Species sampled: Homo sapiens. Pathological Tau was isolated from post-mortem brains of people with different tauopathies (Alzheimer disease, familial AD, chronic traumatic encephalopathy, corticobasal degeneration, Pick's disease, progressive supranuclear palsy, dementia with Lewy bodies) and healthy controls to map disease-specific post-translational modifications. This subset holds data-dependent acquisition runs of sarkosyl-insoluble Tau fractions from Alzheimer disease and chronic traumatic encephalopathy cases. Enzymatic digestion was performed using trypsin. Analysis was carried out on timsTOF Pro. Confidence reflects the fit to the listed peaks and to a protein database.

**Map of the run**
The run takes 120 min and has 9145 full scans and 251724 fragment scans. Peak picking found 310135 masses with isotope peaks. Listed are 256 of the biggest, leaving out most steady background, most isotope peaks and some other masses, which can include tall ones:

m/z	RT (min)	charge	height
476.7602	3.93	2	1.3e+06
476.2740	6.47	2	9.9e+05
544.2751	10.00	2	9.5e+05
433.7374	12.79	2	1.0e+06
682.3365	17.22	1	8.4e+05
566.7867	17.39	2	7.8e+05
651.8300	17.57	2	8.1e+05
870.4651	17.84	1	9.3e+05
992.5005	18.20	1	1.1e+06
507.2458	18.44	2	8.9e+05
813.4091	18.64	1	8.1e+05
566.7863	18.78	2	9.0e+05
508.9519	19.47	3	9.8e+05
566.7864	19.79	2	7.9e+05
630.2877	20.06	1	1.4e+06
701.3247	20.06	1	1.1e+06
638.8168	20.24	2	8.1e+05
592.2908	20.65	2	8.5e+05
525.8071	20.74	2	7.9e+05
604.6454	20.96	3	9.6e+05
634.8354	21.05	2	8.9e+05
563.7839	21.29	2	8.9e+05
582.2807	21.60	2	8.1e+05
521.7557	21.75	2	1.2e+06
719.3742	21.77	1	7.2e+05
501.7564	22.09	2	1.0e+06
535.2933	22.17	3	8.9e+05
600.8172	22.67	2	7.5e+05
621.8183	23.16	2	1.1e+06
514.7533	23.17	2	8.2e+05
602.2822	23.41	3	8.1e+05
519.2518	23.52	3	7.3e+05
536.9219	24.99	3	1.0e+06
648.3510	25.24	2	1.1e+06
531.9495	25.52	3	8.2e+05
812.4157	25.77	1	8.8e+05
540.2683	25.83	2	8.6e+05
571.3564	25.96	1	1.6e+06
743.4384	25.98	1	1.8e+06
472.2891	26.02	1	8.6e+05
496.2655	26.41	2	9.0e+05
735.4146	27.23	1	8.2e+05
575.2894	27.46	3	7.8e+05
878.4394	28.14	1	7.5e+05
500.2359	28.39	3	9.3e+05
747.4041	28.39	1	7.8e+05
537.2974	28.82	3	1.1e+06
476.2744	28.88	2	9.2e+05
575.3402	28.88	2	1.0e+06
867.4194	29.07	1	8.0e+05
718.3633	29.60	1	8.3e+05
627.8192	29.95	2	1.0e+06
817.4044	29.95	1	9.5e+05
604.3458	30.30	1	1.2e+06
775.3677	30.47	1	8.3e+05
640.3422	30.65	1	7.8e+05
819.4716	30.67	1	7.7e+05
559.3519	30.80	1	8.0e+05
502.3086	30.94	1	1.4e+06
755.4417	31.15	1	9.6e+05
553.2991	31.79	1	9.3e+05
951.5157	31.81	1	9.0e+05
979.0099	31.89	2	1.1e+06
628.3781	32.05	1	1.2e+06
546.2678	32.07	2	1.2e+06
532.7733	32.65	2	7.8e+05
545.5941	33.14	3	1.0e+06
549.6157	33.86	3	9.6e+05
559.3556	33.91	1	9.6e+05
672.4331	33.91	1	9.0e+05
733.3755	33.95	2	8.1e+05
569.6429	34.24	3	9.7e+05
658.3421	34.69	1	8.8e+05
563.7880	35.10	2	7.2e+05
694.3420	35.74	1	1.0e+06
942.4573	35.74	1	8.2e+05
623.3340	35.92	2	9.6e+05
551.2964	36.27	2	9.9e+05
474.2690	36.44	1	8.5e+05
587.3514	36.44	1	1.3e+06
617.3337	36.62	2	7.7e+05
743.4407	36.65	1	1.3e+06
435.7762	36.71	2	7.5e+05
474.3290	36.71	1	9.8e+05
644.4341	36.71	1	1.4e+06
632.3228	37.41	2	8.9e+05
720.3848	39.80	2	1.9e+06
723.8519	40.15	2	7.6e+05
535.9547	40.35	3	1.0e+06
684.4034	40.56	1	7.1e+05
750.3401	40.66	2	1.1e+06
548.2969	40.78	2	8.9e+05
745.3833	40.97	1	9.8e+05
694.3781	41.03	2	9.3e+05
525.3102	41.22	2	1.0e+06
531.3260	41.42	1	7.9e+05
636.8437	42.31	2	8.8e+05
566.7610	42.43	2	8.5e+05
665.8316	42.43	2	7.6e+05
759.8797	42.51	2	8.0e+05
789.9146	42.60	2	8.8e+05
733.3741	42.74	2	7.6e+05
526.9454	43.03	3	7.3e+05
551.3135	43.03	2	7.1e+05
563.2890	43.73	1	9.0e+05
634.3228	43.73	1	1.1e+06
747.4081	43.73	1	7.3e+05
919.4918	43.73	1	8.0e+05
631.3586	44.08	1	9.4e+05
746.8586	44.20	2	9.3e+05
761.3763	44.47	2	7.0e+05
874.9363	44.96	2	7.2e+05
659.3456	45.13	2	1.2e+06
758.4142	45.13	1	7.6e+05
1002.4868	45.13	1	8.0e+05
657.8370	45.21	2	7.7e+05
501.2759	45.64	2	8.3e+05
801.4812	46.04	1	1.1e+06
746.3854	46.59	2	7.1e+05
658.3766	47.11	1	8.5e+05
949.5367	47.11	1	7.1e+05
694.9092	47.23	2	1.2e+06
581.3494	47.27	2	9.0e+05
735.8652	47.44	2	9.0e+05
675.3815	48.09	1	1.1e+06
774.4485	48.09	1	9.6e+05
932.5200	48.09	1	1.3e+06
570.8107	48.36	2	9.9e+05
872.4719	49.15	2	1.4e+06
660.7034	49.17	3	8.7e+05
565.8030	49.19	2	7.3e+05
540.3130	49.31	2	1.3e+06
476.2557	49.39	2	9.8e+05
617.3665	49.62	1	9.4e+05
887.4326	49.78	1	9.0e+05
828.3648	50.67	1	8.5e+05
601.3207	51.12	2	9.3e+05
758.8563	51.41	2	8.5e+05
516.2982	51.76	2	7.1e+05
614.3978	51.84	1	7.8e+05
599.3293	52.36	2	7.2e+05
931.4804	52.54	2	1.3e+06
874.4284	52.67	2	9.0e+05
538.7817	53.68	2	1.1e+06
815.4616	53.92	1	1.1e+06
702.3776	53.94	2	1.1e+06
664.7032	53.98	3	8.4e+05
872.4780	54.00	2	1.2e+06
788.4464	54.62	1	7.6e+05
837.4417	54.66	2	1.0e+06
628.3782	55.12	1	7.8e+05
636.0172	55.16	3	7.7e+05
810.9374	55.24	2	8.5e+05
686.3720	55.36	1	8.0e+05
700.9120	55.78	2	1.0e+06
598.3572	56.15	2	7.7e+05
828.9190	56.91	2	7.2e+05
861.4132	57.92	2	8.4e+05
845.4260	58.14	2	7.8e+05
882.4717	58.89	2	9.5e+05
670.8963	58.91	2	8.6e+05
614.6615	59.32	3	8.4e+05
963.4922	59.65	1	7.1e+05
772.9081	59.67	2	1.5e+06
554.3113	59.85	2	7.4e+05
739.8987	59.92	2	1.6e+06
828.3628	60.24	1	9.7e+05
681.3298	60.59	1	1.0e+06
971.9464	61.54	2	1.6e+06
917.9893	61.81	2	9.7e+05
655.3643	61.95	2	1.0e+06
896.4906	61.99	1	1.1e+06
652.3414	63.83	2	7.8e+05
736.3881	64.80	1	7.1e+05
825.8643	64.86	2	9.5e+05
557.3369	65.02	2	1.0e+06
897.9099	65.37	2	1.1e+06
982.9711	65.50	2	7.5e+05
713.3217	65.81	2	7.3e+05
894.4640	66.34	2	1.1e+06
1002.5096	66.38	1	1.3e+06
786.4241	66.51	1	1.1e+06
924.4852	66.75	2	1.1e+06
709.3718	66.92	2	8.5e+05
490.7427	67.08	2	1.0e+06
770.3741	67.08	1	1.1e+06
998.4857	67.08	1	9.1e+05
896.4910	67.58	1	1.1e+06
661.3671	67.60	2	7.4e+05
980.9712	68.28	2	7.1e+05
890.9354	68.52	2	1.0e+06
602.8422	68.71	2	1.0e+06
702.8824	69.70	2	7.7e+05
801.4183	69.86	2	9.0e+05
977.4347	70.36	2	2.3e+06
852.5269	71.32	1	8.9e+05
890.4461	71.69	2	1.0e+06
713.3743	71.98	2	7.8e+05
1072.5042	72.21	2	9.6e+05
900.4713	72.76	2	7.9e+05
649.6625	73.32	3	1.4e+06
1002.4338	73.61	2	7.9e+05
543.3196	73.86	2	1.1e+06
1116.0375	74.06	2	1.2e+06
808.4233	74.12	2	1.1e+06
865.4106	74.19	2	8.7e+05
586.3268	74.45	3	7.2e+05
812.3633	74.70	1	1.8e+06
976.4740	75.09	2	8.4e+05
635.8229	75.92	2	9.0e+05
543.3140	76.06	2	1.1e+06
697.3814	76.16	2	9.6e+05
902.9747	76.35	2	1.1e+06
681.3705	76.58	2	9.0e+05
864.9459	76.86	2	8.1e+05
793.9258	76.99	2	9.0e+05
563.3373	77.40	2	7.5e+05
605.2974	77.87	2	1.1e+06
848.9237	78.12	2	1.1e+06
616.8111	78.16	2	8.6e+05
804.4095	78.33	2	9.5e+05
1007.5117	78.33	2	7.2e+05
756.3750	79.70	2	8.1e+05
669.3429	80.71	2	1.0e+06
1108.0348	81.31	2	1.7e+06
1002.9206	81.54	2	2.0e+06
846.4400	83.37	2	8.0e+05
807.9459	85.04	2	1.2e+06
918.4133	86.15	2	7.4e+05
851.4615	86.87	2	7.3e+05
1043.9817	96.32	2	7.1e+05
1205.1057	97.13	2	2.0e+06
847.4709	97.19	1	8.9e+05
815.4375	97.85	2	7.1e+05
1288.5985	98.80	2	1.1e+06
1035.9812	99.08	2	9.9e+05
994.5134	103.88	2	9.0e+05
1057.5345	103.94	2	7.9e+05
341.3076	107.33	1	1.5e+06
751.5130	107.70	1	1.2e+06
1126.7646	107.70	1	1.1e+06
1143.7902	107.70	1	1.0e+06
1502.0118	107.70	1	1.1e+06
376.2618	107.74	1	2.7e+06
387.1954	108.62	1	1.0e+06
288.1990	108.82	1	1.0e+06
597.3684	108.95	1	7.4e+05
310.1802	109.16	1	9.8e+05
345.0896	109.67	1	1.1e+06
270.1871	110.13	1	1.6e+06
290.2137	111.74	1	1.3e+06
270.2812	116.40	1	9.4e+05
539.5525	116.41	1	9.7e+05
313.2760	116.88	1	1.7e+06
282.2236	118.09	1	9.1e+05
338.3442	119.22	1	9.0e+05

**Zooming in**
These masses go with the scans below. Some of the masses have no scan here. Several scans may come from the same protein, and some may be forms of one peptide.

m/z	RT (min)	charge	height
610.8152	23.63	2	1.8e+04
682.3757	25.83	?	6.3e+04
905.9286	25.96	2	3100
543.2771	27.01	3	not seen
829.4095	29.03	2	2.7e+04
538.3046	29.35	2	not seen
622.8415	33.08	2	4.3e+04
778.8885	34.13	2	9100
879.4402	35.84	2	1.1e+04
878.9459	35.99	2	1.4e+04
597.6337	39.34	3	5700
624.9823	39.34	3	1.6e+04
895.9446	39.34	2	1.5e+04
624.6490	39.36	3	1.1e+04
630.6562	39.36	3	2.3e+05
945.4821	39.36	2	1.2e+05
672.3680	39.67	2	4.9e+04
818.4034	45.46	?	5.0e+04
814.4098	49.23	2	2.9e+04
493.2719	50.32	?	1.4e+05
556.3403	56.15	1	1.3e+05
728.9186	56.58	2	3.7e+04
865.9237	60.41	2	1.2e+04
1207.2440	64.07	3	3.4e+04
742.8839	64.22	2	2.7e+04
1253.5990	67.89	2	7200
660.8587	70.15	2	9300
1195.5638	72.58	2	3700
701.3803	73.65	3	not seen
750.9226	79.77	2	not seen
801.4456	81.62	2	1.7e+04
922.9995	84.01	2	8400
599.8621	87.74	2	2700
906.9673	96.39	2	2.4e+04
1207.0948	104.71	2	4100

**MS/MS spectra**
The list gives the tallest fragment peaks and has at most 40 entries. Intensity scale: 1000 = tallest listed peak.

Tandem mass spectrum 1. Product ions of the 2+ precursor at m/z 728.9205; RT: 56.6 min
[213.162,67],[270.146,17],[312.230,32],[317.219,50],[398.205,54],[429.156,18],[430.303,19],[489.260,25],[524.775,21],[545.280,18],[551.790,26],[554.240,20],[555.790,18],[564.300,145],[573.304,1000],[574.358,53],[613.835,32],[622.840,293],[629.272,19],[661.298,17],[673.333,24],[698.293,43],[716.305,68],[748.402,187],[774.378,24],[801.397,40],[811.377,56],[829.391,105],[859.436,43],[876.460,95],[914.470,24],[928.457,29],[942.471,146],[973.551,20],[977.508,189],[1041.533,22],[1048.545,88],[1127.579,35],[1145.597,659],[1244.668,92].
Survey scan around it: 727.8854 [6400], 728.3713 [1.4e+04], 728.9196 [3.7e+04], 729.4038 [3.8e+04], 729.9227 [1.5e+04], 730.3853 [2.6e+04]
Ion assignments: 317.219 = y3, 430.303 = y4, 574.358 = y6, 748.402 = y7, 876.460 = y8, 977.508 = y9, 489.260 = y9²⁺, 1048.545 = y10, 524.775 = y10²⁺, 1145.597 = y11, 573.304 = y11²⁺, 1244.668 = y12, 622.840 = y12²⁺, 213.162 = b2, 312.230 = b3, 859.436 = y8-NH3, 1127.579 = y11-H2O, 564.300 = y11-H2O²⁺, 613.835 = y12-H2O²⁺, 270.146 = int(PAT), 398.205 = int(PATQ), 629.272 = int(PATQC(pam)G)
Rank 1: LVVPATQC(pam)GSLIGK
Confidence: 99%
Other candidates: -

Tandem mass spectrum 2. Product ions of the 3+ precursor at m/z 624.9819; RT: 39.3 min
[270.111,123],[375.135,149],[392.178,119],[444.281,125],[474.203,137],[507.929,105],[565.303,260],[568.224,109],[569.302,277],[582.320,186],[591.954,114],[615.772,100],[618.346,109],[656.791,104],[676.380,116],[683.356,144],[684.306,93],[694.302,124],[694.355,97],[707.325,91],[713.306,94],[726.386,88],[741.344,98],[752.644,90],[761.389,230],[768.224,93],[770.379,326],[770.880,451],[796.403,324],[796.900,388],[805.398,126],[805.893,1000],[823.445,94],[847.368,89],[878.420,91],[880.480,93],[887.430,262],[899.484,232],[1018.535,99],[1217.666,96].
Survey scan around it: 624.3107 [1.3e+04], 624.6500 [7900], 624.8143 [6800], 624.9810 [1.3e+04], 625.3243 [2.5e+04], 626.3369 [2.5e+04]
Ion assignments: 444.281 = y4, 618.346 = y6, 899.484 = y9, 569.302 = y11²⁺, 683.356 = y13²⁺, 770.379 = y14²⁺, 805.893 = y15²⁺, 887.430 = y16²⁺, 591.954 = y16³⁺, 1018.535 = y10-H2O, 878.420 = y16-H2O²⁺, 375.135 = int(AC(pam)E), 474.203 = int(AC(pam)EV), 770.880 = y14²⁺ isotope
Rank 1: VYAC(pam)EVTHQ(-nh3)GLSSPVTK
Confidence: 70%
Other candidates: -

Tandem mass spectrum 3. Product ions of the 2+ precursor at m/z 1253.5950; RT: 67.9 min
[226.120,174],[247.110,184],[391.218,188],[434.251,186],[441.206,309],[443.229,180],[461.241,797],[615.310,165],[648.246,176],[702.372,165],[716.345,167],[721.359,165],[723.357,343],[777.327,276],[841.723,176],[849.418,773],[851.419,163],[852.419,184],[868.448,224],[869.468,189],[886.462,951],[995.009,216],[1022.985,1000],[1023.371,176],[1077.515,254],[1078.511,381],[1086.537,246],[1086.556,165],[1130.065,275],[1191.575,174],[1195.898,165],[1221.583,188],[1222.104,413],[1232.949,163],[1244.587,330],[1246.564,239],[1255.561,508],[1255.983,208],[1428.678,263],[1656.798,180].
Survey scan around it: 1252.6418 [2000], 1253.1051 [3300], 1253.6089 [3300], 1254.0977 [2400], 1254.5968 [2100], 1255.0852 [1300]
Ion assignments: 777.327 = y7, 1086.537 = y10, 1428.678 = y14, 1656.798 = y16, 1022.985 = y19²⁺, 1130.065 = y21²⁺, 247.110 = b2, 461.241 = b4, 721.359 = b6, 849.418 = b7, 1077.515 = b9, 443.229 = b4-H2O, 1244.587 = precursor-NH3²⁺, 226.120 = int(QP), 1078.511 = b9 isotope
Rank 1: VM(ox)TIPYQPMPASSPVIC(pam)AGGQDR picked at isotope +1
Confidence: 75%
Other candidates: -

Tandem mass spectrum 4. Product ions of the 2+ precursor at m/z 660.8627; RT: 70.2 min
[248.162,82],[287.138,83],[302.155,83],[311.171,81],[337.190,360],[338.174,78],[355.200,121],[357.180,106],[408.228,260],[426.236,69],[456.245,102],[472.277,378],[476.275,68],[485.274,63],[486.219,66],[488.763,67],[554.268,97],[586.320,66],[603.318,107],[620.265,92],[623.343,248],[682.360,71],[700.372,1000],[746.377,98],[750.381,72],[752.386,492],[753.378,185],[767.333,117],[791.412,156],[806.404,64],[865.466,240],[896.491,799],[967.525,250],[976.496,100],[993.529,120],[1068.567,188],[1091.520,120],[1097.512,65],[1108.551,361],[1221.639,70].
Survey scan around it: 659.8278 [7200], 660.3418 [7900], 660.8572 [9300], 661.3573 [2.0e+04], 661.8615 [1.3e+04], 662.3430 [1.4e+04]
Ion assignments: 248.162 = y2, 476.275 = y4, 623.343 = y5, 752.386 = y6, 865.466 = y7, 993.529 = y8, 1108.551 = y9, 1221.639 = y10, 456.245 = b4, 976.496 = y8-NH3, 1091.520 = y9-NH3, 357.180 = int(LDQ), 486.219 = int(DQIE)
Rank 1: VLDQIEFLDTK
Confidence: 99%
Other candidates: -

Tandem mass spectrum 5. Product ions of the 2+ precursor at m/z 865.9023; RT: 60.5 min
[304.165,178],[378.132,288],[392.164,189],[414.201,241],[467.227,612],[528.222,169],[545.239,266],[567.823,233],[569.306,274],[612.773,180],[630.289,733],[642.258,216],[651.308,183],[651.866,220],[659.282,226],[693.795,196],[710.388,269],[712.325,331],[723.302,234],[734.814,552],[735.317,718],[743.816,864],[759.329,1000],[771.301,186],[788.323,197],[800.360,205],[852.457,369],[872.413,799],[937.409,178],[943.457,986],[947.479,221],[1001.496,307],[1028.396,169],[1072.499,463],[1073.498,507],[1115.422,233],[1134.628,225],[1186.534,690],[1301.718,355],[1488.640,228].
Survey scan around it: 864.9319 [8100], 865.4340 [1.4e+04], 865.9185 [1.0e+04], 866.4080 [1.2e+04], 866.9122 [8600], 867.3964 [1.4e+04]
Ion assignments: 304.165 = y2, 467.227 = y3, 630.289 = y4, 759.329 = y5, 872.413 = y6, 943.457 = y7, 1072.499 = y8, 1186.534 = y9, 1488.640 = y12, 414.201 = b4, 545.239 = b5, 659.282 = b6, 788.323 = b7, 528.222 = b5-NH3, 642.258 = b6-NH3, 771.301 = b7-NH3, 1073.498 = y8 isotope
Rank 1: LEGNMNEALEYYER
Confidence: 90%
Other candidates: -

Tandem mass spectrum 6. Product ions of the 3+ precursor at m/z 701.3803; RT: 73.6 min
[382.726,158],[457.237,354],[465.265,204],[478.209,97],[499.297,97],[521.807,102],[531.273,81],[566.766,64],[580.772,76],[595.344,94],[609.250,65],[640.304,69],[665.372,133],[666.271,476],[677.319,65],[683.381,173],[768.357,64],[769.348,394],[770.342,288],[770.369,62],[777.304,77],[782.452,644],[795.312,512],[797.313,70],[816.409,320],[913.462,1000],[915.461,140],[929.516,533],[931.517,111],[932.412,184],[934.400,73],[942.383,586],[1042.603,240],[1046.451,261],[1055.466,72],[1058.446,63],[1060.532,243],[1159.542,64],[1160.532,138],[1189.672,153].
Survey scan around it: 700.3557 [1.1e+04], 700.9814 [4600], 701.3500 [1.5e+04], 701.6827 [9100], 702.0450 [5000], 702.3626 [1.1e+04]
Ion assignments: 816.409 = y7, 913.462 = y8, 457.237 = y8²⁺, 1060.532 = y9, 499.297 = b5, 683.381 = b7, 782.452 = b8, 929.516 = b9, 465.265 = b9²⁺, 1042.603 = b10, 521.807 = b10²⁺, 1189.672 = b11, 595.344 = b11²⁺, 665.372 = b7-H2O, 382.726 = b8-H2O²⁺
Rank 1: RTVAAPSVFIFPPSDEQLK
Confidence: 90%
Other candidates: -

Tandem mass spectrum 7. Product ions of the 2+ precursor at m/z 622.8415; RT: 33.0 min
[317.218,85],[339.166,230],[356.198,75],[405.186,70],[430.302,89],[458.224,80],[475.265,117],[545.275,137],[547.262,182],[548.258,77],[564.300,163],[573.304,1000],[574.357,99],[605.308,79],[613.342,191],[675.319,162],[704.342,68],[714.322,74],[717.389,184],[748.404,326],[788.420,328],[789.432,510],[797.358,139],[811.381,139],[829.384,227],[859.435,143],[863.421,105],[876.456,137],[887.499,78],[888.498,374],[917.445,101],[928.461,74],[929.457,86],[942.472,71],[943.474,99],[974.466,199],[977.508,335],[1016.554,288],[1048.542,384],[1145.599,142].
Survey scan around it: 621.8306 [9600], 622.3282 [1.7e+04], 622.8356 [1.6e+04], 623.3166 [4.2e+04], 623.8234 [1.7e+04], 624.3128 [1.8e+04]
Compared with scan 1, this peptide measures about 212.16 Da lighter. Shared peaks include that scan's y4, y6, y7, y8, y9, y10, y11 and y11²⁺.
Ion assignments: 317.218 = y3, 430.302 = y4, 574.357 = y6, 748.404 = y7, 876.456 = y8, 977.508 = y9, 1048.542 = y10, 1145.599 = y11, 573.304 = y11²⁺, 928.461 = b9, 859.435 = y8-NH3, 564.300 = y11-H2O²⁺, 797.358 = b8-H2O, 929.457 = b9 isotope
Rank 1: VPATQC(pam)GSLIGK
Confidence: 99%
Other candidates: -

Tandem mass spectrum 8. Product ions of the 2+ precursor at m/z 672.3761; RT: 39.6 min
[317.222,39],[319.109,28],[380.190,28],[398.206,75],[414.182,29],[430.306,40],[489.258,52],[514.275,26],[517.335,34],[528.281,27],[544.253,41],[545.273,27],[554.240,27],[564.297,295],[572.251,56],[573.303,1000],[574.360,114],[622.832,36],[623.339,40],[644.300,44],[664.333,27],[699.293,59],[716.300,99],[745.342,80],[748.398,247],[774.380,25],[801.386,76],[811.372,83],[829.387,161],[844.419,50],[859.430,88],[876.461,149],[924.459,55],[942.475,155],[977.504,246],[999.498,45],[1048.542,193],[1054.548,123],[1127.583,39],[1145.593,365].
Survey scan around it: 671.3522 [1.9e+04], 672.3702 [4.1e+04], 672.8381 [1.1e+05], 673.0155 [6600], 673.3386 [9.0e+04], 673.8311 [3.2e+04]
Relative to scan 7, this peptide measures about 99.07 Da heavier. Recurring here: scan 7's y4, y6, y7, y8, y9, y10, y11 and y11²⁺.
Ion assignments: 317.222 = y3, 430.306 = y4, 517.335 = y5, 574.360 = y6, 748.398 = y7, 876.461 = y8, 977.504 = y9, 489.258 = y9²⁺, 1048.542 = y10, 1145.593 = y11, 573.303 = y11²⁺, 622.832 = y12²⁺, 859.430 = y8-NH3, 1127.583 = y11-H2O, 564.297 = y11-H2O²⁺, 319.109 = int(C(pam)GS), 398.206 = int(PATQ), 572.251 = int(PATQC(pam)), 623.339 = y12²⁺ isotope
Rank 1: VVPATQC(pam)GSLIGK
Confidence: 99%
Other candidates: -

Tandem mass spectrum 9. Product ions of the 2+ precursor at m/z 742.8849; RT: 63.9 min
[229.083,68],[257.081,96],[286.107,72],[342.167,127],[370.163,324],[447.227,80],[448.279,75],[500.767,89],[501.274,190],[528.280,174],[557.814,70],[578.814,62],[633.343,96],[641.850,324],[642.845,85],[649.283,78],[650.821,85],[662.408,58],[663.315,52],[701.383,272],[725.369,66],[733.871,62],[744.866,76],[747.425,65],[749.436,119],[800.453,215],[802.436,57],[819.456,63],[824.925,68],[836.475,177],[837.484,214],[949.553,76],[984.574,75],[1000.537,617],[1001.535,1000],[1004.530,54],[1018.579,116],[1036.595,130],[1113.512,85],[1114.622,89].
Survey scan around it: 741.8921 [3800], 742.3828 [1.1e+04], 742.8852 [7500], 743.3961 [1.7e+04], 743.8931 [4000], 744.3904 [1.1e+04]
Ion assignments: 448.279 = y4, 662.408 = y6, 749.436 = y7, 836.475 = y8, 949.553 = y9, 1036.595 = y10, 641.850 = y12²⁺, 286.107 = b3, 649.283 = b6, 819.456 = y8-NH3, 1018.579 = y10-H2O, 633.343 = y12-NH3²⁺, 733.871 = precursor-H2O²⁺, 447.227 = int(T(-h2o)YSL)
Rank 1: DST(-h2o)YSLSSTLTLSK
Confidence: 60%
Other candidates: DS(-h2o)TYSLSSTLTLSK (10%); D(-h2o)STYSLSSTLTLSK (10%)

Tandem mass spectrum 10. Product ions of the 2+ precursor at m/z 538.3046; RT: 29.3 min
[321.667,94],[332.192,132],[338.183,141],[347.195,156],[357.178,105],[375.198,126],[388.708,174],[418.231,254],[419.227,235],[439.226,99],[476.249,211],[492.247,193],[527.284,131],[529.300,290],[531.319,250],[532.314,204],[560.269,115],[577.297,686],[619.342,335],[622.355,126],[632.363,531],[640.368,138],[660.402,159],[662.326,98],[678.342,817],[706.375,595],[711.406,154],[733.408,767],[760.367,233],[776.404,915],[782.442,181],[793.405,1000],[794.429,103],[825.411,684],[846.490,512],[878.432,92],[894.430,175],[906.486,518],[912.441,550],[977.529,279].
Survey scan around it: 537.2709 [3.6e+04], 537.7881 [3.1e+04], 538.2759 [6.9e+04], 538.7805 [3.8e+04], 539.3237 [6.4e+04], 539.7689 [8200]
Ion assignments: 347.195 = y3, 418.231 = y4, 531.319 = y5, 632.363 = y6, 733.408 = y7, 846.490 = y8, 527.284 = b5-H2O, 640.368 = b6-H2O, 711.406 = b7-H2O, 782.442 = b8-H2O, 529.300 = precursor-H2O²⁺
Rank 1: QTLTTIAAEK
Confidence: 99%
Other candidates: -

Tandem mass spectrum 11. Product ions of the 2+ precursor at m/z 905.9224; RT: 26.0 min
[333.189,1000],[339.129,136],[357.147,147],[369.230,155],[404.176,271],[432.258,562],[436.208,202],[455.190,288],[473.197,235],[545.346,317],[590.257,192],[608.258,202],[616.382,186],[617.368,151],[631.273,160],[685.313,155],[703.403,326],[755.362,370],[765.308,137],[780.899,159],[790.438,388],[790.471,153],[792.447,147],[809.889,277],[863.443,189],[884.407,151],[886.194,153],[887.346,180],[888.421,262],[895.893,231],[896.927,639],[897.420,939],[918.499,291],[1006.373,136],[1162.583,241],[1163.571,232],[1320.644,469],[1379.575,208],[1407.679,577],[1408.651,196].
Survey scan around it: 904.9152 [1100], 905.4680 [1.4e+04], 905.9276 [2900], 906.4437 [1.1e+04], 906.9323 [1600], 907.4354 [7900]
Ion assignments: 333.189 = y3, 432.258 = y4, 545.346 = y5, 616.382 = y6, 703.403 = y7, 790.438 = y8, 918.499 = y9, 1162.583 = y11, 1320.644 = y13, 1407.679 = y14, 404.176 = b4, 1379.575 = b14, 809.889 = y16-H2O²⁺, 473.197 = b5-H2O, 631.273 = b7-H2O, 896.927 = precursor-H2O²⁺, 897.420 = precursor-NH3²⁺
Rank 1: SSQTSGTN(deam)EQSSAIVSAR
Confidence: 95%
Other candidates: -

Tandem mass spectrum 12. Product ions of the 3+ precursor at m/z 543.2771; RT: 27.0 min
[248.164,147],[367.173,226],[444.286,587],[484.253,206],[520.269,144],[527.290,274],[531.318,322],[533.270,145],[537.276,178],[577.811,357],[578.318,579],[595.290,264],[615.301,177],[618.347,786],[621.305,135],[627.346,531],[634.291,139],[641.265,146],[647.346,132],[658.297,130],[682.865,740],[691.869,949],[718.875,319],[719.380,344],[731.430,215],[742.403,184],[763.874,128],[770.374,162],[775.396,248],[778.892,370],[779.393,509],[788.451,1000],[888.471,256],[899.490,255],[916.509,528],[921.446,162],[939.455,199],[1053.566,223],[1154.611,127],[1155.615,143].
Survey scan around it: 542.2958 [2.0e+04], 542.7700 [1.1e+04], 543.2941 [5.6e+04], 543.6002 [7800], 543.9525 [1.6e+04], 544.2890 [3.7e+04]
Ion assignments: 248.164 = y2, 444.286 = y4, 531.318 = y5, 618.347 = y6, 731.430 = y7, 788.451 = y8, 916.509 = y9, 1053.566 = y10, 527.290 = y10²⁺, 1154.611 = y11, 577.811 = y11²⁺, 627.346 = y12²⁺, 691.869 = y13²⁺, 778.892 = y14²⁺, 899.490 = y9-NH3, 682.865 = y13-H2O²⁺, 770.374 = y14-NH3²⁺, 537.276 = precursor-H2O³⁺, 367.173 = int(THQ), 779.393 = y14²⁺ isotope, 1155.615 = y11 isotope
Rank 1: AC(pam)EVTHQGLSSPVTK
Confidence: 99%
Other candidates: -

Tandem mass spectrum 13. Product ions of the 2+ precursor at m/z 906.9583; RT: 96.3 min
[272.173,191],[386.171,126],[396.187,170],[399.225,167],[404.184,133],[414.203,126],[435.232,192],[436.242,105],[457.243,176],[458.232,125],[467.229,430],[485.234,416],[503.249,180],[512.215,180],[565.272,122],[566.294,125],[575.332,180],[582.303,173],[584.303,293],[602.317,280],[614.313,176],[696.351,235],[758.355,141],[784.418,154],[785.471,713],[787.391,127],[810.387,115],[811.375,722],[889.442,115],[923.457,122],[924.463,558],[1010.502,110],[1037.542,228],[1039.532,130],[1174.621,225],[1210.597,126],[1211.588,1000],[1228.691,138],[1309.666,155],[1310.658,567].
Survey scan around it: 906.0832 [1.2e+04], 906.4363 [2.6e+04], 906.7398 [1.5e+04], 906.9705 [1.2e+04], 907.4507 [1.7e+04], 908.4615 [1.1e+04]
Ion assignments: 272.173 = y2, 435.232 = y3, 582.303 = y4, 696.351 = y5, 811.375 = y6, 924.463 = y7, 1037.542 = y8, 1211.588 = y9, 1310.658 = y10, 404.184 = b5, 503.249 = b6, 602.317 = b7, 889.442 = b9, 565.272 = y4-NH3, 386.171 = b5-H2O, 485.234 = b6-H2O, 584.303 = b7-H2O, 758.355 = b8-H2O
Rank 1: SGTASVVC(pam)LLN(deam)NFYPR
Confidence: 90%
Other candidates: SGTASVVC(pam)LLNN(deam)FYPR (5%)

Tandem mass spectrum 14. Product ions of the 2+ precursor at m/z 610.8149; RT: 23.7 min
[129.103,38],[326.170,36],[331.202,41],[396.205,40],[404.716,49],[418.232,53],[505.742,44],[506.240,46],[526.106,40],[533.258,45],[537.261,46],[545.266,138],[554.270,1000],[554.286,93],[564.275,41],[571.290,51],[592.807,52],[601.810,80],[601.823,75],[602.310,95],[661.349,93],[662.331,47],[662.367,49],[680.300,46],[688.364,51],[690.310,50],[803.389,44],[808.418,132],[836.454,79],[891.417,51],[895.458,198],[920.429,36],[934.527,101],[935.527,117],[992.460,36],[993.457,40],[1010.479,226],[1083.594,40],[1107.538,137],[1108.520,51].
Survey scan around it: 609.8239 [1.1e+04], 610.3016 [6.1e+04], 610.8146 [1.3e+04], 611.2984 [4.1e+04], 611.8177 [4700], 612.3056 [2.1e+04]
Ion assignments: 331.202 = y3, 418.232 = y4, 533.258 = y5, 661.349 = y6, 808.418 = y7, 404.716 = y7²⁺, 895.458 = y8, 1010.479 = y9, 505.742 = y9²⁺, 1107.538 = y10, 554.270 = y10²⁺, 326.170 = b3, 688.364 = b6, 803.389 = b7, 129.103 = y1-H2O, 396.205 = y7-NH3²⁺, 992.460 = y9-H2O, 993.457 = y9-NH3, 545.266 = y10-H2O²⁺, 601.810 = precursor-H2O²⁺, 602.310 = precursor-NH3²⁺, 690.310 = int(PDSFKD), 506.240 = y9²⁺ isotope
Rank 1: LPDSFKDSPSK
Confidence: 99%
Other candidates: -

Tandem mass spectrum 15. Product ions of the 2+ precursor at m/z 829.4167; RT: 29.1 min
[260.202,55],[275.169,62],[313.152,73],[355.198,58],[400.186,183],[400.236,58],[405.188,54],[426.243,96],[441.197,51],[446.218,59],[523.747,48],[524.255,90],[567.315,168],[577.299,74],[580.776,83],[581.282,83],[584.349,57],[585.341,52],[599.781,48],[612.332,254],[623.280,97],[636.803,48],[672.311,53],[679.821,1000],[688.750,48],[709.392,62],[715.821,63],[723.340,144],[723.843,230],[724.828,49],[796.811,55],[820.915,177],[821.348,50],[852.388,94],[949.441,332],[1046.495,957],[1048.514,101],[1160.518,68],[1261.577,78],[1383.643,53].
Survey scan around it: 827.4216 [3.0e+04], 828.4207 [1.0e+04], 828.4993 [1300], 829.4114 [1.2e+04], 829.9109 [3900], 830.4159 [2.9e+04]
Ion assignments: 275.169 = y2, 623.280 = y5, 852.388 = y8, 949.441 = y9, 1046.495 = y10, 523.747 = y10²⁺, 1160.518 = y11, 580.776 = y11²⁺, 1261.577 = y12, 679.821 = y13²⁺, 723.340 = y14²⁺, 612.332 = b6, 709.392 = b7, 1383.643 = b14, 820.915 = precursor-NH3²⁺, 313.152 = int(PTN), 581.282 = y11²⁺ isotope, 723.843 = y14²⁺ isotope
Rank 1: LVSPTNPPGATSSC(pam)QK
Confidence: 99%
Other candidates: -

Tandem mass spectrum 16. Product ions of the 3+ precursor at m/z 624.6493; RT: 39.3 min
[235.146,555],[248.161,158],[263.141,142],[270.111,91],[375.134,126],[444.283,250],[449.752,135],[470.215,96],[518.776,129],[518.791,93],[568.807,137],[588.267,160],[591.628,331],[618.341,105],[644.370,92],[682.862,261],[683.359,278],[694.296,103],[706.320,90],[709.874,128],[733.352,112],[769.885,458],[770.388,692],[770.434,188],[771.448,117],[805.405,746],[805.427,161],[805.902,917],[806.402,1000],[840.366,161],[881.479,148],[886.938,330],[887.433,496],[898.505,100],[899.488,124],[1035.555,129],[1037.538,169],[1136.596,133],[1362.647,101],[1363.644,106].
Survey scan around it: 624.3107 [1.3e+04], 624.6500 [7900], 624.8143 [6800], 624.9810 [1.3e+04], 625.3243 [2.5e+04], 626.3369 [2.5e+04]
Ion assignments: 248.161 = y2, 444.283 = y4, 770.434 = y8, 898.505 = y9, 449.752 = y9²⁺, 1035.555 = y10, 1136.596 = y11, 568.807 = y11²⁺, 618.341 = y12²⁺, 682.862 = y13²⁺, 769.885 = y14²⁺, 805.405 = y15²⁺, 886.938 = y16²⁺, 591.628 = y16³⁺, 263.141 = b2, 881.479 = y9-NH3, 706.320 = b13-NH3²⁺, 235.146 = a2, 375.134 = int(AC(pam)E), 683.359 = y13²⁺ isotope, 770.388 = y14²⁺ isotope, 805.902 = y15²⁺ isotope, 806.402 = y15²⁺ 2nd isotope, 887.433 = y16²⁺ isotope
Rank 1: VYAC(pam)EVTHQGLSS(-h2o)PVTK
Confidence: 45%
Other candidates: VYAC(pam)EVTHQGLS(-h2o)SPVTK (45%)

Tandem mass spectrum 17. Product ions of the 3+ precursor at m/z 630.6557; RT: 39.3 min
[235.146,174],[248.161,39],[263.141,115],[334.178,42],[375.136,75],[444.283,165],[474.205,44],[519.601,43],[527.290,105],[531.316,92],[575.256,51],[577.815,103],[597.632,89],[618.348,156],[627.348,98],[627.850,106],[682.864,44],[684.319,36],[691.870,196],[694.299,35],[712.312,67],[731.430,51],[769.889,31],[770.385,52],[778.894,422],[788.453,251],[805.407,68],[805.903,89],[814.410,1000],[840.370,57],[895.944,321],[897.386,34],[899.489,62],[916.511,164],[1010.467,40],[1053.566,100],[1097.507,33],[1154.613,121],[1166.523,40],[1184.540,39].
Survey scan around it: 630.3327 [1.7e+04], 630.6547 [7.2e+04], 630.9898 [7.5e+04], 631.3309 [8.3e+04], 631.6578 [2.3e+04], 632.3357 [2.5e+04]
Relative to scan 12, this peptide measures about 262.14 Da heavier. Shared peaks include scan 12's y9, y10, y10²⁺, y11, y11²⁺, y12²⁺, y13²⁺ and y14²⁺.
Ion assignments: 248.161 = y2, 444.283 = y4, 531.316 = y5, 618.348 = y6, 731.430 = y7, 788.453 = y8, 916.511 = y9, 1053.566 = y10, 527.290 = y10²⁺, 1154.613 = y11, 577.815 = y11²⁺, 627.348 = y12²⁺, 691.870 = y13²⁺, 778.894 = y14²⁺, 519.601 = y14³⁺, 814.410 = y15²⁺, 895.944 = y16²⁺, 597.632 = y16³⁺, 263.141 = b2, 334.178 = b3, 899.489 = y9-NH3, 682.864 = y13-H2O²⁺, 769.889 = y14-H2O²⁺, 770.385 = y14-NH3²⁺, 805.407 = y15-H2O²⁺, 805.903 = y15-NH3²⁺, 235.146 = a2, 375.136 = int(AC(pam)E), 474.205 = int(AC(pam)EV), 627.850 = y12²⁺ isotope
Rank 1: VYAC(pam)EVTHQGLSSPVTK
Confidence: 99%
Other candidates: -

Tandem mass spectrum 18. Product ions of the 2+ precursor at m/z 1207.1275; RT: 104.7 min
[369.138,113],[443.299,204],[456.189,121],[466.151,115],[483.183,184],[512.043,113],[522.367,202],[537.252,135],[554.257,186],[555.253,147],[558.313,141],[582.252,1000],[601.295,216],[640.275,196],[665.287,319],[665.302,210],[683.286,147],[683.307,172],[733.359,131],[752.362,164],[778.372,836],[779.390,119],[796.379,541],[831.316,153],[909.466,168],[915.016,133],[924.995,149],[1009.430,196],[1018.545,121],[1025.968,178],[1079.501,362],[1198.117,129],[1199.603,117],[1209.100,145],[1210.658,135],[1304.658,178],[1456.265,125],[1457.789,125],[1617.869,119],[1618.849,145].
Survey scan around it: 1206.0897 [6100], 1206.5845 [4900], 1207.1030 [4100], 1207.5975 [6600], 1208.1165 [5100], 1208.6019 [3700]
Ion assignments: 558.313 = y4, 1304.658 = y10, 1617.869 = y13, 369.138 = b3, 483.183 = b4, 582.252 = b5, 683.307 = b6, 796.379 = b7, 909.466 = b8, 466.151 = b4-NH3, 665.287 = b6-H2O, 778.372 = b7-H2O, 554.257 = a5, 1198.117 = precursor-H2O²⁺
Rank 1: (pyro)-QQENVTLLLSLLEEFDFHVR
Confidence: 90%
Other candidates: -

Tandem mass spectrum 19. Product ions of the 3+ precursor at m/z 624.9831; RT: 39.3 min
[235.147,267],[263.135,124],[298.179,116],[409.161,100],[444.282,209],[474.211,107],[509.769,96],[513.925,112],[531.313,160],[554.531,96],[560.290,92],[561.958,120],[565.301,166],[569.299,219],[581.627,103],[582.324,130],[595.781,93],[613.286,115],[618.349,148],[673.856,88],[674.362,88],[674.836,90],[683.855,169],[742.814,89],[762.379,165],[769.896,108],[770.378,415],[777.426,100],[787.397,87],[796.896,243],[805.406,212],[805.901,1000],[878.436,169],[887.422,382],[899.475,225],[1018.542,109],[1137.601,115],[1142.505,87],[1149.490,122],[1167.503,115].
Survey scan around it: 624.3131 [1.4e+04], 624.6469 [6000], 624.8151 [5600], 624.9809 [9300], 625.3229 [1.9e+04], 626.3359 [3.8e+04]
Compared with scan 17, the neutral mass is about 17.02 Da lighter. Shared peaks include scan 17's b2, y4, y5 and y6. Shifted by that mass, divided by the ion's charge: scan 17's y9 to 899.475, y11 to 1137.601, y11²⁺ to 569.299, y14²⁺ to 770.378, y14³⁺ to 513.925.
Ion assignments: 444.282 = y4, 531.313 = y5, 618.349 = y6, 899.475 = y9, 1137.601 = y11, 569.299 = y11²⁺, 770.378 = y14²⁺, 513.925 = y14³⁺, 805.901 = y15²⁺, 887.422 = y16²⁺, 263.135 = b2, 1142.505 = b10, 1018.542 = y10-H2O, 509.769 = y10-H2O²⁺, 560.290 = y11-H2O²⁺, 674.362 = y13-H2O²⁺, 674.836 = y13-NH3²⁺, 796.896 = y15-H2O²⁺, 878.436 = y16-H2O²⁺, 235.147 = a2, 298.179 = int(PVT)
Rank 1: VYAC(pam)EVTHQ(-nh3)GLSSPVTK
Confidence: 70%
Other candidates: -

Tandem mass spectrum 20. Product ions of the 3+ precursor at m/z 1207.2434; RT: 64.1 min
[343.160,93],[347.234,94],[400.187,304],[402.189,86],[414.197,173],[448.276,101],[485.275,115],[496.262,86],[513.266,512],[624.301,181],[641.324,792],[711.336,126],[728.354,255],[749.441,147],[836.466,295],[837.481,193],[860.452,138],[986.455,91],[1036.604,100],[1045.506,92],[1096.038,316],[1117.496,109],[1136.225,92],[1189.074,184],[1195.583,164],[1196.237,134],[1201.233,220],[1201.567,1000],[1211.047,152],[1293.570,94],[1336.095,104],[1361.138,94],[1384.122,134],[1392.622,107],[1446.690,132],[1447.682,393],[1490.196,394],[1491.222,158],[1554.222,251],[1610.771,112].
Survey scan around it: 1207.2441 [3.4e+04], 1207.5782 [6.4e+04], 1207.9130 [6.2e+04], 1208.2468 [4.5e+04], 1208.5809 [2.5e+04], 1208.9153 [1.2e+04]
Ion assignments: 347.234 = y3, 448.276 = y4, 749.441 = y7, 836.466 = y8, 1036.604 = y10, 1045.506 = y19²⁺, 1096.038 = y20²⁺, 1189.074 = y22²⁺, 1361.138 = y25²⁺, 1446.690 = y27²⁺, 1490.196 = y28²⁺, 1554.222 = y29²⁺, 1610.771 = y30²⁺, 400.187 = b4, 513.266 = b5, 641.324 = b6, 728.354 = b7, 986.455 = b10, 1211.047 = b23²⁺, 1336.095 = b25²⁺, 1392.622 = b26²⁺, 624.301 = b6-NH3, 711.336 = b7-NH3, 1384.122 = b26-NH3²⁺, 485.275 = a5, 1201.233 = precursor-H2O³⁺, 1201.567 = precursor-NH3³⁺, 414.197 = int(DNAL)
Rank 1: VDNALQSGNSQESVTEQDSKDSTYSLSSTLTLSK
Confidence: 90%
Other candidates: -

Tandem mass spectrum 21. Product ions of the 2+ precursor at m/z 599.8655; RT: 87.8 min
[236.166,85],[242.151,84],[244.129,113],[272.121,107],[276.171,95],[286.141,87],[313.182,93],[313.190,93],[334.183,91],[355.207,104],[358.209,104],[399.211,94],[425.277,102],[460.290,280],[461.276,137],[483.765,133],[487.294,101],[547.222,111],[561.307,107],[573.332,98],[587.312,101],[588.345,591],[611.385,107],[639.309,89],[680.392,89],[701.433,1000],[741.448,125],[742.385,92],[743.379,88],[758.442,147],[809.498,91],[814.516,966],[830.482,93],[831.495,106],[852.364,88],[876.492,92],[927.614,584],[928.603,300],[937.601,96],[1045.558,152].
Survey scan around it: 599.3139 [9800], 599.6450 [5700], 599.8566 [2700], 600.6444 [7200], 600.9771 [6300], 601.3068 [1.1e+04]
Ion assignments: 276.171 = y2, 460.290 = y4, 588.345 = y5, 701.433 = y6, 814.516 = y7, 927.614 = y8, 272.121 = b3, 611.385 = b6, 244.129 = a3, 242.151 = int(LQ), 313.190 = int(LQA)
Rank 1: DGVLLLQALTR
Confidence: 99%
Other candidates: -

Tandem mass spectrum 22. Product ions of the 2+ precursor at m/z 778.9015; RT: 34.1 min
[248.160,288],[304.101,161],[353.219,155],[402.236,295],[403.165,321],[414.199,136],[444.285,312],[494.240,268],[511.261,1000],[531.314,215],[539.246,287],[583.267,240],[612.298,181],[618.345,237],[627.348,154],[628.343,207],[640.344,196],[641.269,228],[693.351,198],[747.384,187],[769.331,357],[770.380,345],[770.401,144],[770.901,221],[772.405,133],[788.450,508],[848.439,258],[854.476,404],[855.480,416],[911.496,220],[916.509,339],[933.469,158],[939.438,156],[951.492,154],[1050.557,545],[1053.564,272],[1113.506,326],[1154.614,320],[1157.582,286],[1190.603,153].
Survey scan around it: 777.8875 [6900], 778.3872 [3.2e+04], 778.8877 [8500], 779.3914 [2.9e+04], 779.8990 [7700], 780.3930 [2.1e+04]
Against scan 12, the neutral mass is about 71.02 Da lighter. Shared peaks include scan 12's y4, y5, y6, y8, y9, y10, y11 and y12²⁺.
Ion assignments: 248.160 = y2, 444.285 = y4, 531.314 = y5, 618.345 = y6, 788.450 = y8, 916.509 = y9, 1053.564 = y10, 1154.614 = y11, 627.348 = y12²⁺, 304.101 = b2, 403.165 = b3, 641.269 = b5, 769.331 = b6, 939.438 = b8, 1113.506 = b10, 770.380 = precursor-NH3²⁺
Rank 1: C(pam)EVTHQGLSSPVTK
Confidence: 99%
Other candidates: -

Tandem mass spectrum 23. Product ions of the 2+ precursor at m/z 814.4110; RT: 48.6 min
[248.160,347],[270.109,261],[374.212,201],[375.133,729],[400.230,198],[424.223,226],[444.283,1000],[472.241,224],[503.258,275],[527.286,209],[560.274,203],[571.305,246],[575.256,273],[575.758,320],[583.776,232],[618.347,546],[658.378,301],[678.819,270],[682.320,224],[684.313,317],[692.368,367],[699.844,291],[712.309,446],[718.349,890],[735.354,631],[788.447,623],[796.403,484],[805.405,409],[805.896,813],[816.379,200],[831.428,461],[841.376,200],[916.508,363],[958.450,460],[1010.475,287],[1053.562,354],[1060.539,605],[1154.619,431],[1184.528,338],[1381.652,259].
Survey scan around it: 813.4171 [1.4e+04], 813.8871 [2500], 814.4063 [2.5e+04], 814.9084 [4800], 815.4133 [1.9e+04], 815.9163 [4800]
Same neutral mass as scan 12, at another charge, but 22 min later. Recurring here: scan 12's y2, y4, y6, y8, y9, y10, y10²⁺ and y11.
Ion assignments: 248.160 = y2, 444.283 = y4, 618.347 = y6, 788.447 = y8, 916.508 = y9, 1053.562 = y10, 527.286 = y10²⁺, 1154.619 = y11, 375.133 = b3, 575.256 = b5, 712.309 = b6, 1010.475 = b9, 1184.528 = b11, 583.776 = b11-H2O²⁺, 682.320 = b13-NH3²⁺, 684.313 = a6, 805.405 = precursor-H2O²⁺, 805.896 = precursor-NH3²⁺
Rank 1: AC(pam)EVTHQGLSSPVTK
Confidence: 99%
Other candidates: -

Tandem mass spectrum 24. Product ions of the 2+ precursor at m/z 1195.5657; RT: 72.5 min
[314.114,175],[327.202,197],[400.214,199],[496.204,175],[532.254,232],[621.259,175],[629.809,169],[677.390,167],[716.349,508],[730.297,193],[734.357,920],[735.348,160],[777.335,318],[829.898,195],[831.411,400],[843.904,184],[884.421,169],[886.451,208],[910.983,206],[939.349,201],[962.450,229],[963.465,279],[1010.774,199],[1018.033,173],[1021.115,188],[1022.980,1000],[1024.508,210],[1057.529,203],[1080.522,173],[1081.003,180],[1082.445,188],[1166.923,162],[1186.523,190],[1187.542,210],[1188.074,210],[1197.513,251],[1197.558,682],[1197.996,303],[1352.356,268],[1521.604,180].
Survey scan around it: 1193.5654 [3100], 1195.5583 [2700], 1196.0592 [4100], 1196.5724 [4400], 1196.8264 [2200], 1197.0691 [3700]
Ion assignments: 532.254 = y5, 777.335 = y7, 1022.980 = y19²⁺, 734.357 = b6, 831.411 = b7, 962.450 = b8, 884.421 = y17-NH3²⁺, 716.349 = b6-H2O
Rank 1: MTIPYQPMPASSPVIC(pam)AGGQDR
Confidence: 40%
Other candidates: -

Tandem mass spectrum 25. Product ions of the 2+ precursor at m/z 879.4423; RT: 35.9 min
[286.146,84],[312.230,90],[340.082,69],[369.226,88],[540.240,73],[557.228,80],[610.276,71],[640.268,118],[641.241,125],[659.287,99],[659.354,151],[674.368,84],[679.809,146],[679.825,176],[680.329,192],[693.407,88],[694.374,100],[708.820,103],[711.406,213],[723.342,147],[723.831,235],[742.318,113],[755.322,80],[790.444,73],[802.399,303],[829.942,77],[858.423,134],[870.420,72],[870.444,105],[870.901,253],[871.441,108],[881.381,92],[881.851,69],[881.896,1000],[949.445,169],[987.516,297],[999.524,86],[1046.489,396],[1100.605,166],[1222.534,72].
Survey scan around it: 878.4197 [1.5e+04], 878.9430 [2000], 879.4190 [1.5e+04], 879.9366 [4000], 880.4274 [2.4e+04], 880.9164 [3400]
Ion assignments: 949.445 = y9, 1046.489 = y10, 679.825 = y13²⁺, 723.342 = y14²⁺, 312.230 = b3, 711.406 = b7, 694.374 = b7-NH3, 790.444 = b8-H2O, 870.444 = precursor-NH3²⁺, 680.329 = y13²⁺ isotope
Rank 1: VLVSPTNPPGATSSC(pam)QK picked at isotope +1
Confidence: 75%
Other candidates: -

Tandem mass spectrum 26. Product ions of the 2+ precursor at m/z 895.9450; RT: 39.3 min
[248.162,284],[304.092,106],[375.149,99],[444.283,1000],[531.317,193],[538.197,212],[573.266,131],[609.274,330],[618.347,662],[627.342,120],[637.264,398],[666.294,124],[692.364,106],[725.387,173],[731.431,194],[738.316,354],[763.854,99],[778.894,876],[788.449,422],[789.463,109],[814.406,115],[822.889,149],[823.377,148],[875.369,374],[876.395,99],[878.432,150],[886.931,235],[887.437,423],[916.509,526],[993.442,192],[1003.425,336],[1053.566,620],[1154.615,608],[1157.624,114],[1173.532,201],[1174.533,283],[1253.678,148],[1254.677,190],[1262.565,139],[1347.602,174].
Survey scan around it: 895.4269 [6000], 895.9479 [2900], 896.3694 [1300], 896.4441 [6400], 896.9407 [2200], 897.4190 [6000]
Relative to scan 17, this peptide measures about 99.07 Da lighter. The two peak together, so the shorter may have broken off the longer in the ion source. The peaks in common include that scan's y7, y8, y9, y10, y11, y12²⁺, y14²⁺ and y15²⁺.
Ion assignments: 248.162 = y2, 444.283 = y4, 531.317 = y5, 618.347 = y6, 731.431 = y7, 788.449 = y8, 916.509 = y9, 1053.566 = y10, 1154.615 = y11, 1253.678 = y12, 627.342 = y12²⁺, 778.894 = y14²⁺, 814.406 = y15²⁺, 538.197 = b4, 637.264 = b5, 738.316 = b6, 875.369 = b7, 1003.425 = b8, 1173.532 = b10, 1347.602 = b12, 822.889 = b15²⁺, 763.854 = b14-NH3²⁺, 609.274 = a5, 886.931 = precursor-H2O²⁺, 887.437 = precursor-NH3²⁺, 1174.533 = b10 isotope, 1254.677 = y12 isotope
Rank 1: YAC(pam)EVTHQGLSSPVTK
Confidence: 99%
Other candidates: -

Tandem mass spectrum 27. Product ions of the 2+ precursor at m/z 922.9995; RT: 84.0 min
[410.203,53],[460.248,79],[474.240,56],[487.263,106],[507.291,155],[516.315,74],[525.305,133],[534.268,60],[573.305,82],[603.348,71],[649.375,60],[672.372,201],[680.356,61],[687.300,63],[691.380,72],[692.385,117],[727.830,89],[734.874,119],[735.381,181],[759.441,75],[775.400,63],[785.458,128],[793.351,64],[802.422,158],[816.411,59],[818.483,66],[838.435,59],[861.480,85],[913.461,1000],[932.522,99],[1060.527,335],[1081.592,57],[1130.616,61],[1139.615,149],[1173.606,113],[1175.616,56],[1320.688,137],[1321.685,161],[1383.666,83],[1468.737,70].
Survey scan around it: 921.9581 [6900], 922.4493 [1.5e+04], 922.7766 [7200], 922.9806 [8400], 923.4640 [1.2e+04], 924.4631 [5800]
Against scan 6, this peptide measures about 257.13 Da lighter. Recurring here: scan 6's y7, y8 and y9. Moved by the same mass: scan 6's b8 to 525.305 (b6 here), b9 to 672.372 (b7 here), b10 to 785.458 (b8 here), b11 to 932.522 (b9 here).
Ion assignments: 816.411 = y7, 913.461 = y8, 1060.527 = y9, 1173.606 = y10, 1320.688 = y11, 802.422 = y14²⁺, 525.305 = b6, 672.372 = b7, 785.458 = b8, 932.522 = b9, 507.291 = b6-H2O, 691.380 = int(PSVFIF), 1321.685 = y11 isotope
Rank 1: VAAPSVFIFPPSDEQLK
Confidence: 90%
Other candidates: -

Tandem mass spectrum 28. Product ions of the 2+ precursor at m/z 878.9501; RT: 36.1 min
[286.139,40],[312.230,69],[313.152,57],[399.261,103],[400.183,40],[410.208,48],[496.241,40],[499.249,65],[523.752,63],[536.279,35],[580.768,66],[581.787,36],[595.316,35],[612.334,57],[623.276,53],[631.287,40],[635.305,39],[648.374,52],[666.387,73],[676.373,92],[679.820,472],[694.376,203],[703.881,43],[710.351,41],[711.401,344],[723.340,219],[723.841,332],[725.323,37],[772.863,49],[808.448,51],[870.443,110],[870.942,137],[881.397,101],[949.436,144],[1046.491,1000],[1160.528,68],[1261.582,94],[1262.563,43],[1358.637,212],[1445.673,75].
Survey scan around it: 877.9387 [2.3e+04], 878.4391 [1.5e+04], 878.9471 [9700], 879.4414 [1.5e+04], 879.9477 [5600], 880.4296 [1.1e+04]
Relative to scan 15, the neutral mass is about 99.07 Da heavier. Recurring here: scan 15's y9, y10, y10²⁺, y11, y11²⁺, y12, y13²⁺ and y14²⁺. Shifted by that mass: scan 15's b6 to 711.401 (b7 here), b7 to 808.448 (b8 here).
Ion assignments: 623.276 = y5, 949.436 = y9, 1046.491 = y10, 523.752 = y10²⁺, 1160.528 = y11, 580.768 = y11²⁺, 1261.582 = y12, 631.287 = y12²⁺, 1358.637 = y13, 679.820 = y13²⁺, 1445.673 = y14, 723.340 = y14²⁺, 772.863 = y15²⁺, 312.230 = b3, 399.261 = b4, 711.401 = b7, 808.448 = b8, 694.376 = b7-NH3, 870.443 = precursor-NH3²⁺, 286.139 = int(SPT), 313.152 = int(PTN), 400.183 = int(SPTN), 723.841 = y14²⁺ isotope, 870.942 = precursor-NH3²⁺ isotope
Rank 1: VLVSPTNPPGATSSC(pam)QK
Confidence: 99%
Other candidates: -

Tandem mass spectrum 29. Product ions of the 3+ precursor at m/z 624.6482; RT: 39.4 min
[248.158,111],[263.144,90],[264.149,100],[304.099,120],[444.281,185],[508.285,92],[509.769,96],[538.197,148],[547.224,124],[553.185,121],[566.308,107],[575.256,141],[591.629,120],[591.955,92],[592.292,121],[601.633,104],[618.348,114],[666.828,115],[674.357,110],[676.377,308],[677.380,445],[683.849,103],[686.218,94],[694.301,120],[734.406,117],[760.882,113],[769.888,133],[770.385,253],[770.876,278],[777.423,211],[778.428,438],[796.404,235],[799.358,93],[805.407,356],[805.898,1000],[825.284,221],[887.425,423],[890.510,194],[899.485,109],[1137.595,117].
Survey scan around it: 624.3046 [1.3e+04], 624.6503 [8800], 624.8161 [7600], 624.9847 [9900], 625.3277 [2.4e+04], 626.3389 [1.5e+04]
Ion assignments: 248.158 = y2, 444.281 = y4, 618.348 = y6, 769.888 = y14²⁺, 805.407 = y15²⁺, 591.629 = y16³⁺, 263.144 = b2, 899.485 = y9-NH3, 674.357 = y13-NH3²⁺, 760.882 = y14-H2O²⁺, 796.404 = y15-H2O²⁺, 538.197 = int(YAC(pam)E)
Rank 1: VYAC(pam)EVT(-h2o)HQGLSSPVTK
Confidence: 20%
Other candidates: VYAC(pam)E(-h2o)VTHQGLSSPVTK (15%)

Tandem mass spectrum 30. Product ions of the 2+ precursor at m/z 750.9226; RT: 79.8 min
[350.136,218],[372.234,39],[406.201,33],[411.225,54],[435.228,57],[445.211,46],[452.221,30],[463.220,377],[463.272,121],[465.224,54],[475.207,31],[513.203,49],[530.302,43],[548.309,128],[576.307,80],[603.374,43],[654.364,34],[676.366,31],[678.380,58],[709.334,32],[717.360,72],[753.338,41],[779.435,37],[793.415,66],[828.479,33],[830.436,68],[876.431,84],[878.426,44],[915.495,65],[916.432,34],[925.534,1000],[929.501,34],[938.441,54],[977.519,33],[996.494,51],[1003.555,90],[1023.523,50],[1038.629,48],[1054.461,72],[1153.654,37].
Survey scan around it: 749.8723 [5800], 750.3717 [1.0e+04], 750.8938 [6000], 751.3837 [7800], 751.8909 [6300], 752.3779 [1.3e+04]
Ion assignments: 603.374 = y5, 828.479 = y7, 925.534 = y8, 463.272 = y8²⁺, 1038.629 = y9, 1153.654 = y10, 463.220 = b4, 576.307 = b5, 445.211 = b4-H2O, 435.228 = a4, 548.309 = a5, 350.136 = int(SFD), 678.380 = int(PPQEIL)
Rank 1: ISFDIPPQEILTK
Confidence: 90%
Other candidates: -

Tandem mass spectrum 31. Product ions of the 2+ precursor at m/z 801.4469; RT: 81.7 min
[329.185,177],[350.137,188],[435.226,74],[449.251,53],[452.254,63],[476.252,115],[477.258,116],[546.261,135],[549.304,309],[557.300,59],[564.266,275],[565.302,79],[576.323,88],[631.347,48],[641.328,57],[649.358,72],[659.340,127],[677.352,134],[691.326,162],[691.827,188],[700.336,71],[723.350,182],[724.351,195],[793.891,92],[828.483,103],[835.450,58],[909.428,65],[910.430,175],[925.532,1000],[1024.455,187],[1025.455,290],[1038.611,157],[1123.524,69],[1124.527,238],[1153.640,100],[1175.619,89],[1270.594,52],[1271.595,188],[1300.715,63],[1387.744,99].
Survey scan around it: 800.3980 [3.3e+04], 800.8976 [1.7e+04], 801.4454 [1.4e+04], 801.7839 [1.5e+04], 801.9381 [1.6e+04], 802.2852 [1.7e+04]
Against scan 30, the neutral mass is about 101.05 Da heavier. Shared peaks include that scan's y7, y8, y9 and y10. Shifted by that mass: scan 30's b4 to 564.266 (b5 here), b5 to 677.352 (b6 here).
Ion assignments: 828.483 = y7, 925.532 = y8, 1038.611 = y9, 1153.640 = y10, 1300.715 = y11, 1387.744 = y12, 564.266 = b5, 677.352 = b6, 546.261 = b5-H2O, 659.340 = b6-H2O, 649.358 = a6, 350.137 = int(SFD)
Rank 1: TISFDIPPQEILTK
Confidence: 90%
Other candidates: -
Likely also present: SIQFVDWC(pam)PTGFK (2+, m/z 799.89): 476.252 = b4, 549.304 = y5, 723.350 = y6, 909.428 = y7, 1024.455 = y8, 1123.524 = y9, 1270.594 = y10

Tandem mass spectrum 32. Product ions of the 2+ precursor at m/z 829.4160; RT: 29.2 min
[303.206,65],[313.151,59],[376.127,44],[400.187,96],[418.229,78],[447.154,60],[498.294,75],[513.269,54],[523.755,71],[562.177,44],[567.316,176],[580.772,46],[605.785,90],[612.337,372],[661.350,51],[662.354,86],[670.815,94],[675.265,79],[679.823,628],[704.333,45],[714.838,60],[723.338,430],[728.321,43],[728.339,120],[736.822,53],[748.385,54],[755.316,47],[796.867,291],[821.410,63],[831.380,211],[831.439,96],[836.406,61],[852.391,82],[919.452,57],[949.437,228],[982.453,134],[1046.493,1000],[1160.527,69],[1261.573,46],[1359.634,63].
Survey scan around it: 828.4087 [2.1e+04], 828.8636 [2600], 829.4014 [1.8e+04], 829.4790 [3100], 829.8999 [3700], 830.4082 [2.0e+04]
The same precursor as scan 15 and at about the same time. Recurring here: that scan's y9, y10, y10²⁺, y11, y11²⁺, y12, y13²⁺ and y14²⁺.
Ion assignments: 852.391 = y8, 949.437 = y9, 1046.493 = y10, 523.755 = y10²⁺, 1160.527 = y11, 580.772 = y11²⁺, 1261.573 = y12, 679.823 = y13²⁺, 723.338 = y14²⁺, 498.294 = b5, 612.337 = b6, 670.815 = y13-H2O²⁺, 714.838 = y14-NH3²⁺, 313.151 = int(PTN)
Rank 1: LVSPTNPPGATSSC(pam)QK
Confidence: 90%
Other candidates: -

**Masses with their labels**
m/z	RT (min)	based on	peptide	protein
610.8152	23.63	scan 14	LPDSFKDSPSK	STOM
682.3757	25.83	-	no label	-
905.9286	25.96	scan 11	SSQTSGTN(deam)EQSSAIVSAR	USO1
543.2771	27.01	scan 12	AC(pam)EVTHQGLSSPVTK	IGKC (or a close relative)
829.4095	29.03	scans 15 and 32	LVSPTNPPGATSSC(pam)QK	USO1
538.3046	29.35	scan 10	QTLTTIAAEK	STOM
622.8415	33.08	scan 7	VPATQC(pam)GSLIGK	PCBP1
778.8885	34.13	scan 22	C(pam)EVTHQGLSSPVTK	IGKC (or a close relative)
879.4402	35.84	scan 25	VLVSPTNPPGATSSC(pam)QK picked at isotope +1 (uncertain)	USO1, if the peptide is right
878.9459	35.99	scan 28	VLVSPTNPPGATSSC(pam)QK	USO1
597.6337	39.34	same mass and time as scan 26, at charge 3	YAC(pam)EVTHQGLSSPVTK	IGKC (or a close relative)
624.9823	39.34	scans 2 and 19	VYAC(pam)EVTHQ(-nh3)GLSSPVTK (uncertain)	IGKC (or a close relative), if the peptide is right
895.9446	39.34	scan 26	YAC(pam)EVTHQGLSSPVTK	IGKC (or a close relative)
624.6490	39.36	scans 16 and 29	VYAC(pam)EVTHQGLSS(-h2o)PVTK (site uncertain)	IGKC (or a close relative)
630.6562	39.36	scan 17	VYAC(pam)EVTHQGLSSPVTK	IGKC (or a close relative)
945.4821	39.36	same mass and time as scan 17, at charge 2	VYAC(pam)EVTHQGLSSPVTK	IGKC (or a close relative)
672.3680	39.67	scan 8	VVPATQC(pam)GSLIGK	PCBP1
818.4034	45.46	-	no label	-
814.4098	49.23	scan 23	AC(pam)EVTHQGLSSPVTK	IGKC (or a close relative)
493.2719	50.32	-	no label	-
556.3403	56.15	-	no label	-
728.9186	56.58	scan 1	LVVPATQC(pam)GSLIGK	PCBP1
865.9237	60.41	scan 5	LEGNMNEALEYYER	IFIT1
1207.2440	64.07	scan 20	VDNALQSGNSQESVTEQDSKDSTYSLSSTLTLSK	IGKC (or a close relative)
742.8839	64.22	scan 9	DST(-h2o)YSLSSTLTLSK (site uncertain)	IGKC (or a close relative)
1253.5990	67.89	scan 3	VM(ox)TIPYQPMPASSPVIC(pam)AGGQDR picked at isotope +1 (uncertain)	PCBP1, if the peptide is right
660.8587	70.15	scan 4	VLDQIEFLDTK	IFIT1
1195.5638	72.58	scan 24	MTIPYQPMPASSPVIC(pam)AGGQDR (only a guess)	PCBP1, if the peptide is right
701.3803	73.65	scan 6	RTVAAPSVFIFPPSDEQLK	IGKC
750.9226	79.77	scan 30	ISFDIPPQEILTK	STOM
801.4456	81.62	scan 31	TISFDIPPQEILTK	STOM
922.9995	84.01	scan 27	VAAPSVFIFPPSDEQLK	IGKC (or a close relative)
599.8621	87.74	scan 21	DGVLLLQALTR	USO1
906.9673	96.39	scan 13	SGTASVVC(pam)LLN(deam)NFYPR (site uncertain)	IGKC (or a close relative)
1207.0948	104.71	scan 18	(pyro)-QQENVTLLLSLLEEFDFHVR	USO1

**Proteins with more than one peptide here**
- Scans 1, 7 and 8: 3 peptides of Poly(rC)-binding protein 1 (PCBP1, Q15365). These scans cover residues 102-115 of its 356 residues. Scans 3 and 24 may belong here too.
- Scans 4 and 5: 2 peptides of Antiviral innate immune response effector IFIT1 (IFIT1, P09914). These scans cover residues 39-49 and 449-462 of its 478 residues.
- Scans 6, 9, 12, 13, 16, 17, 20, 22, 23, 26 and 27: 9 peptides of Immunoglobulin kappa constant (IGKC, P01834). These scans cover residues 1-35, 43-76 and 84-100 of its 107 residues. 8 of the peptides could also come from a close relative. Scans 2, 19 and 29 may belong here too.
- Scans 10, 14, 30 and 31: 4 peptides of Stomatin (STOM, P27105). These scans cover residues 15-25, 98-111 and 254-263 of its 288 residues.
- Scans 11, 15, 18, 21, 28 and 32: 5 peptides of General vesicular transport factor p115 (USO1, O60763). These scans cover residues 120-139, 185-195, 289-305 and 765-782 of its 962 residues. Scan 25 may belong here too.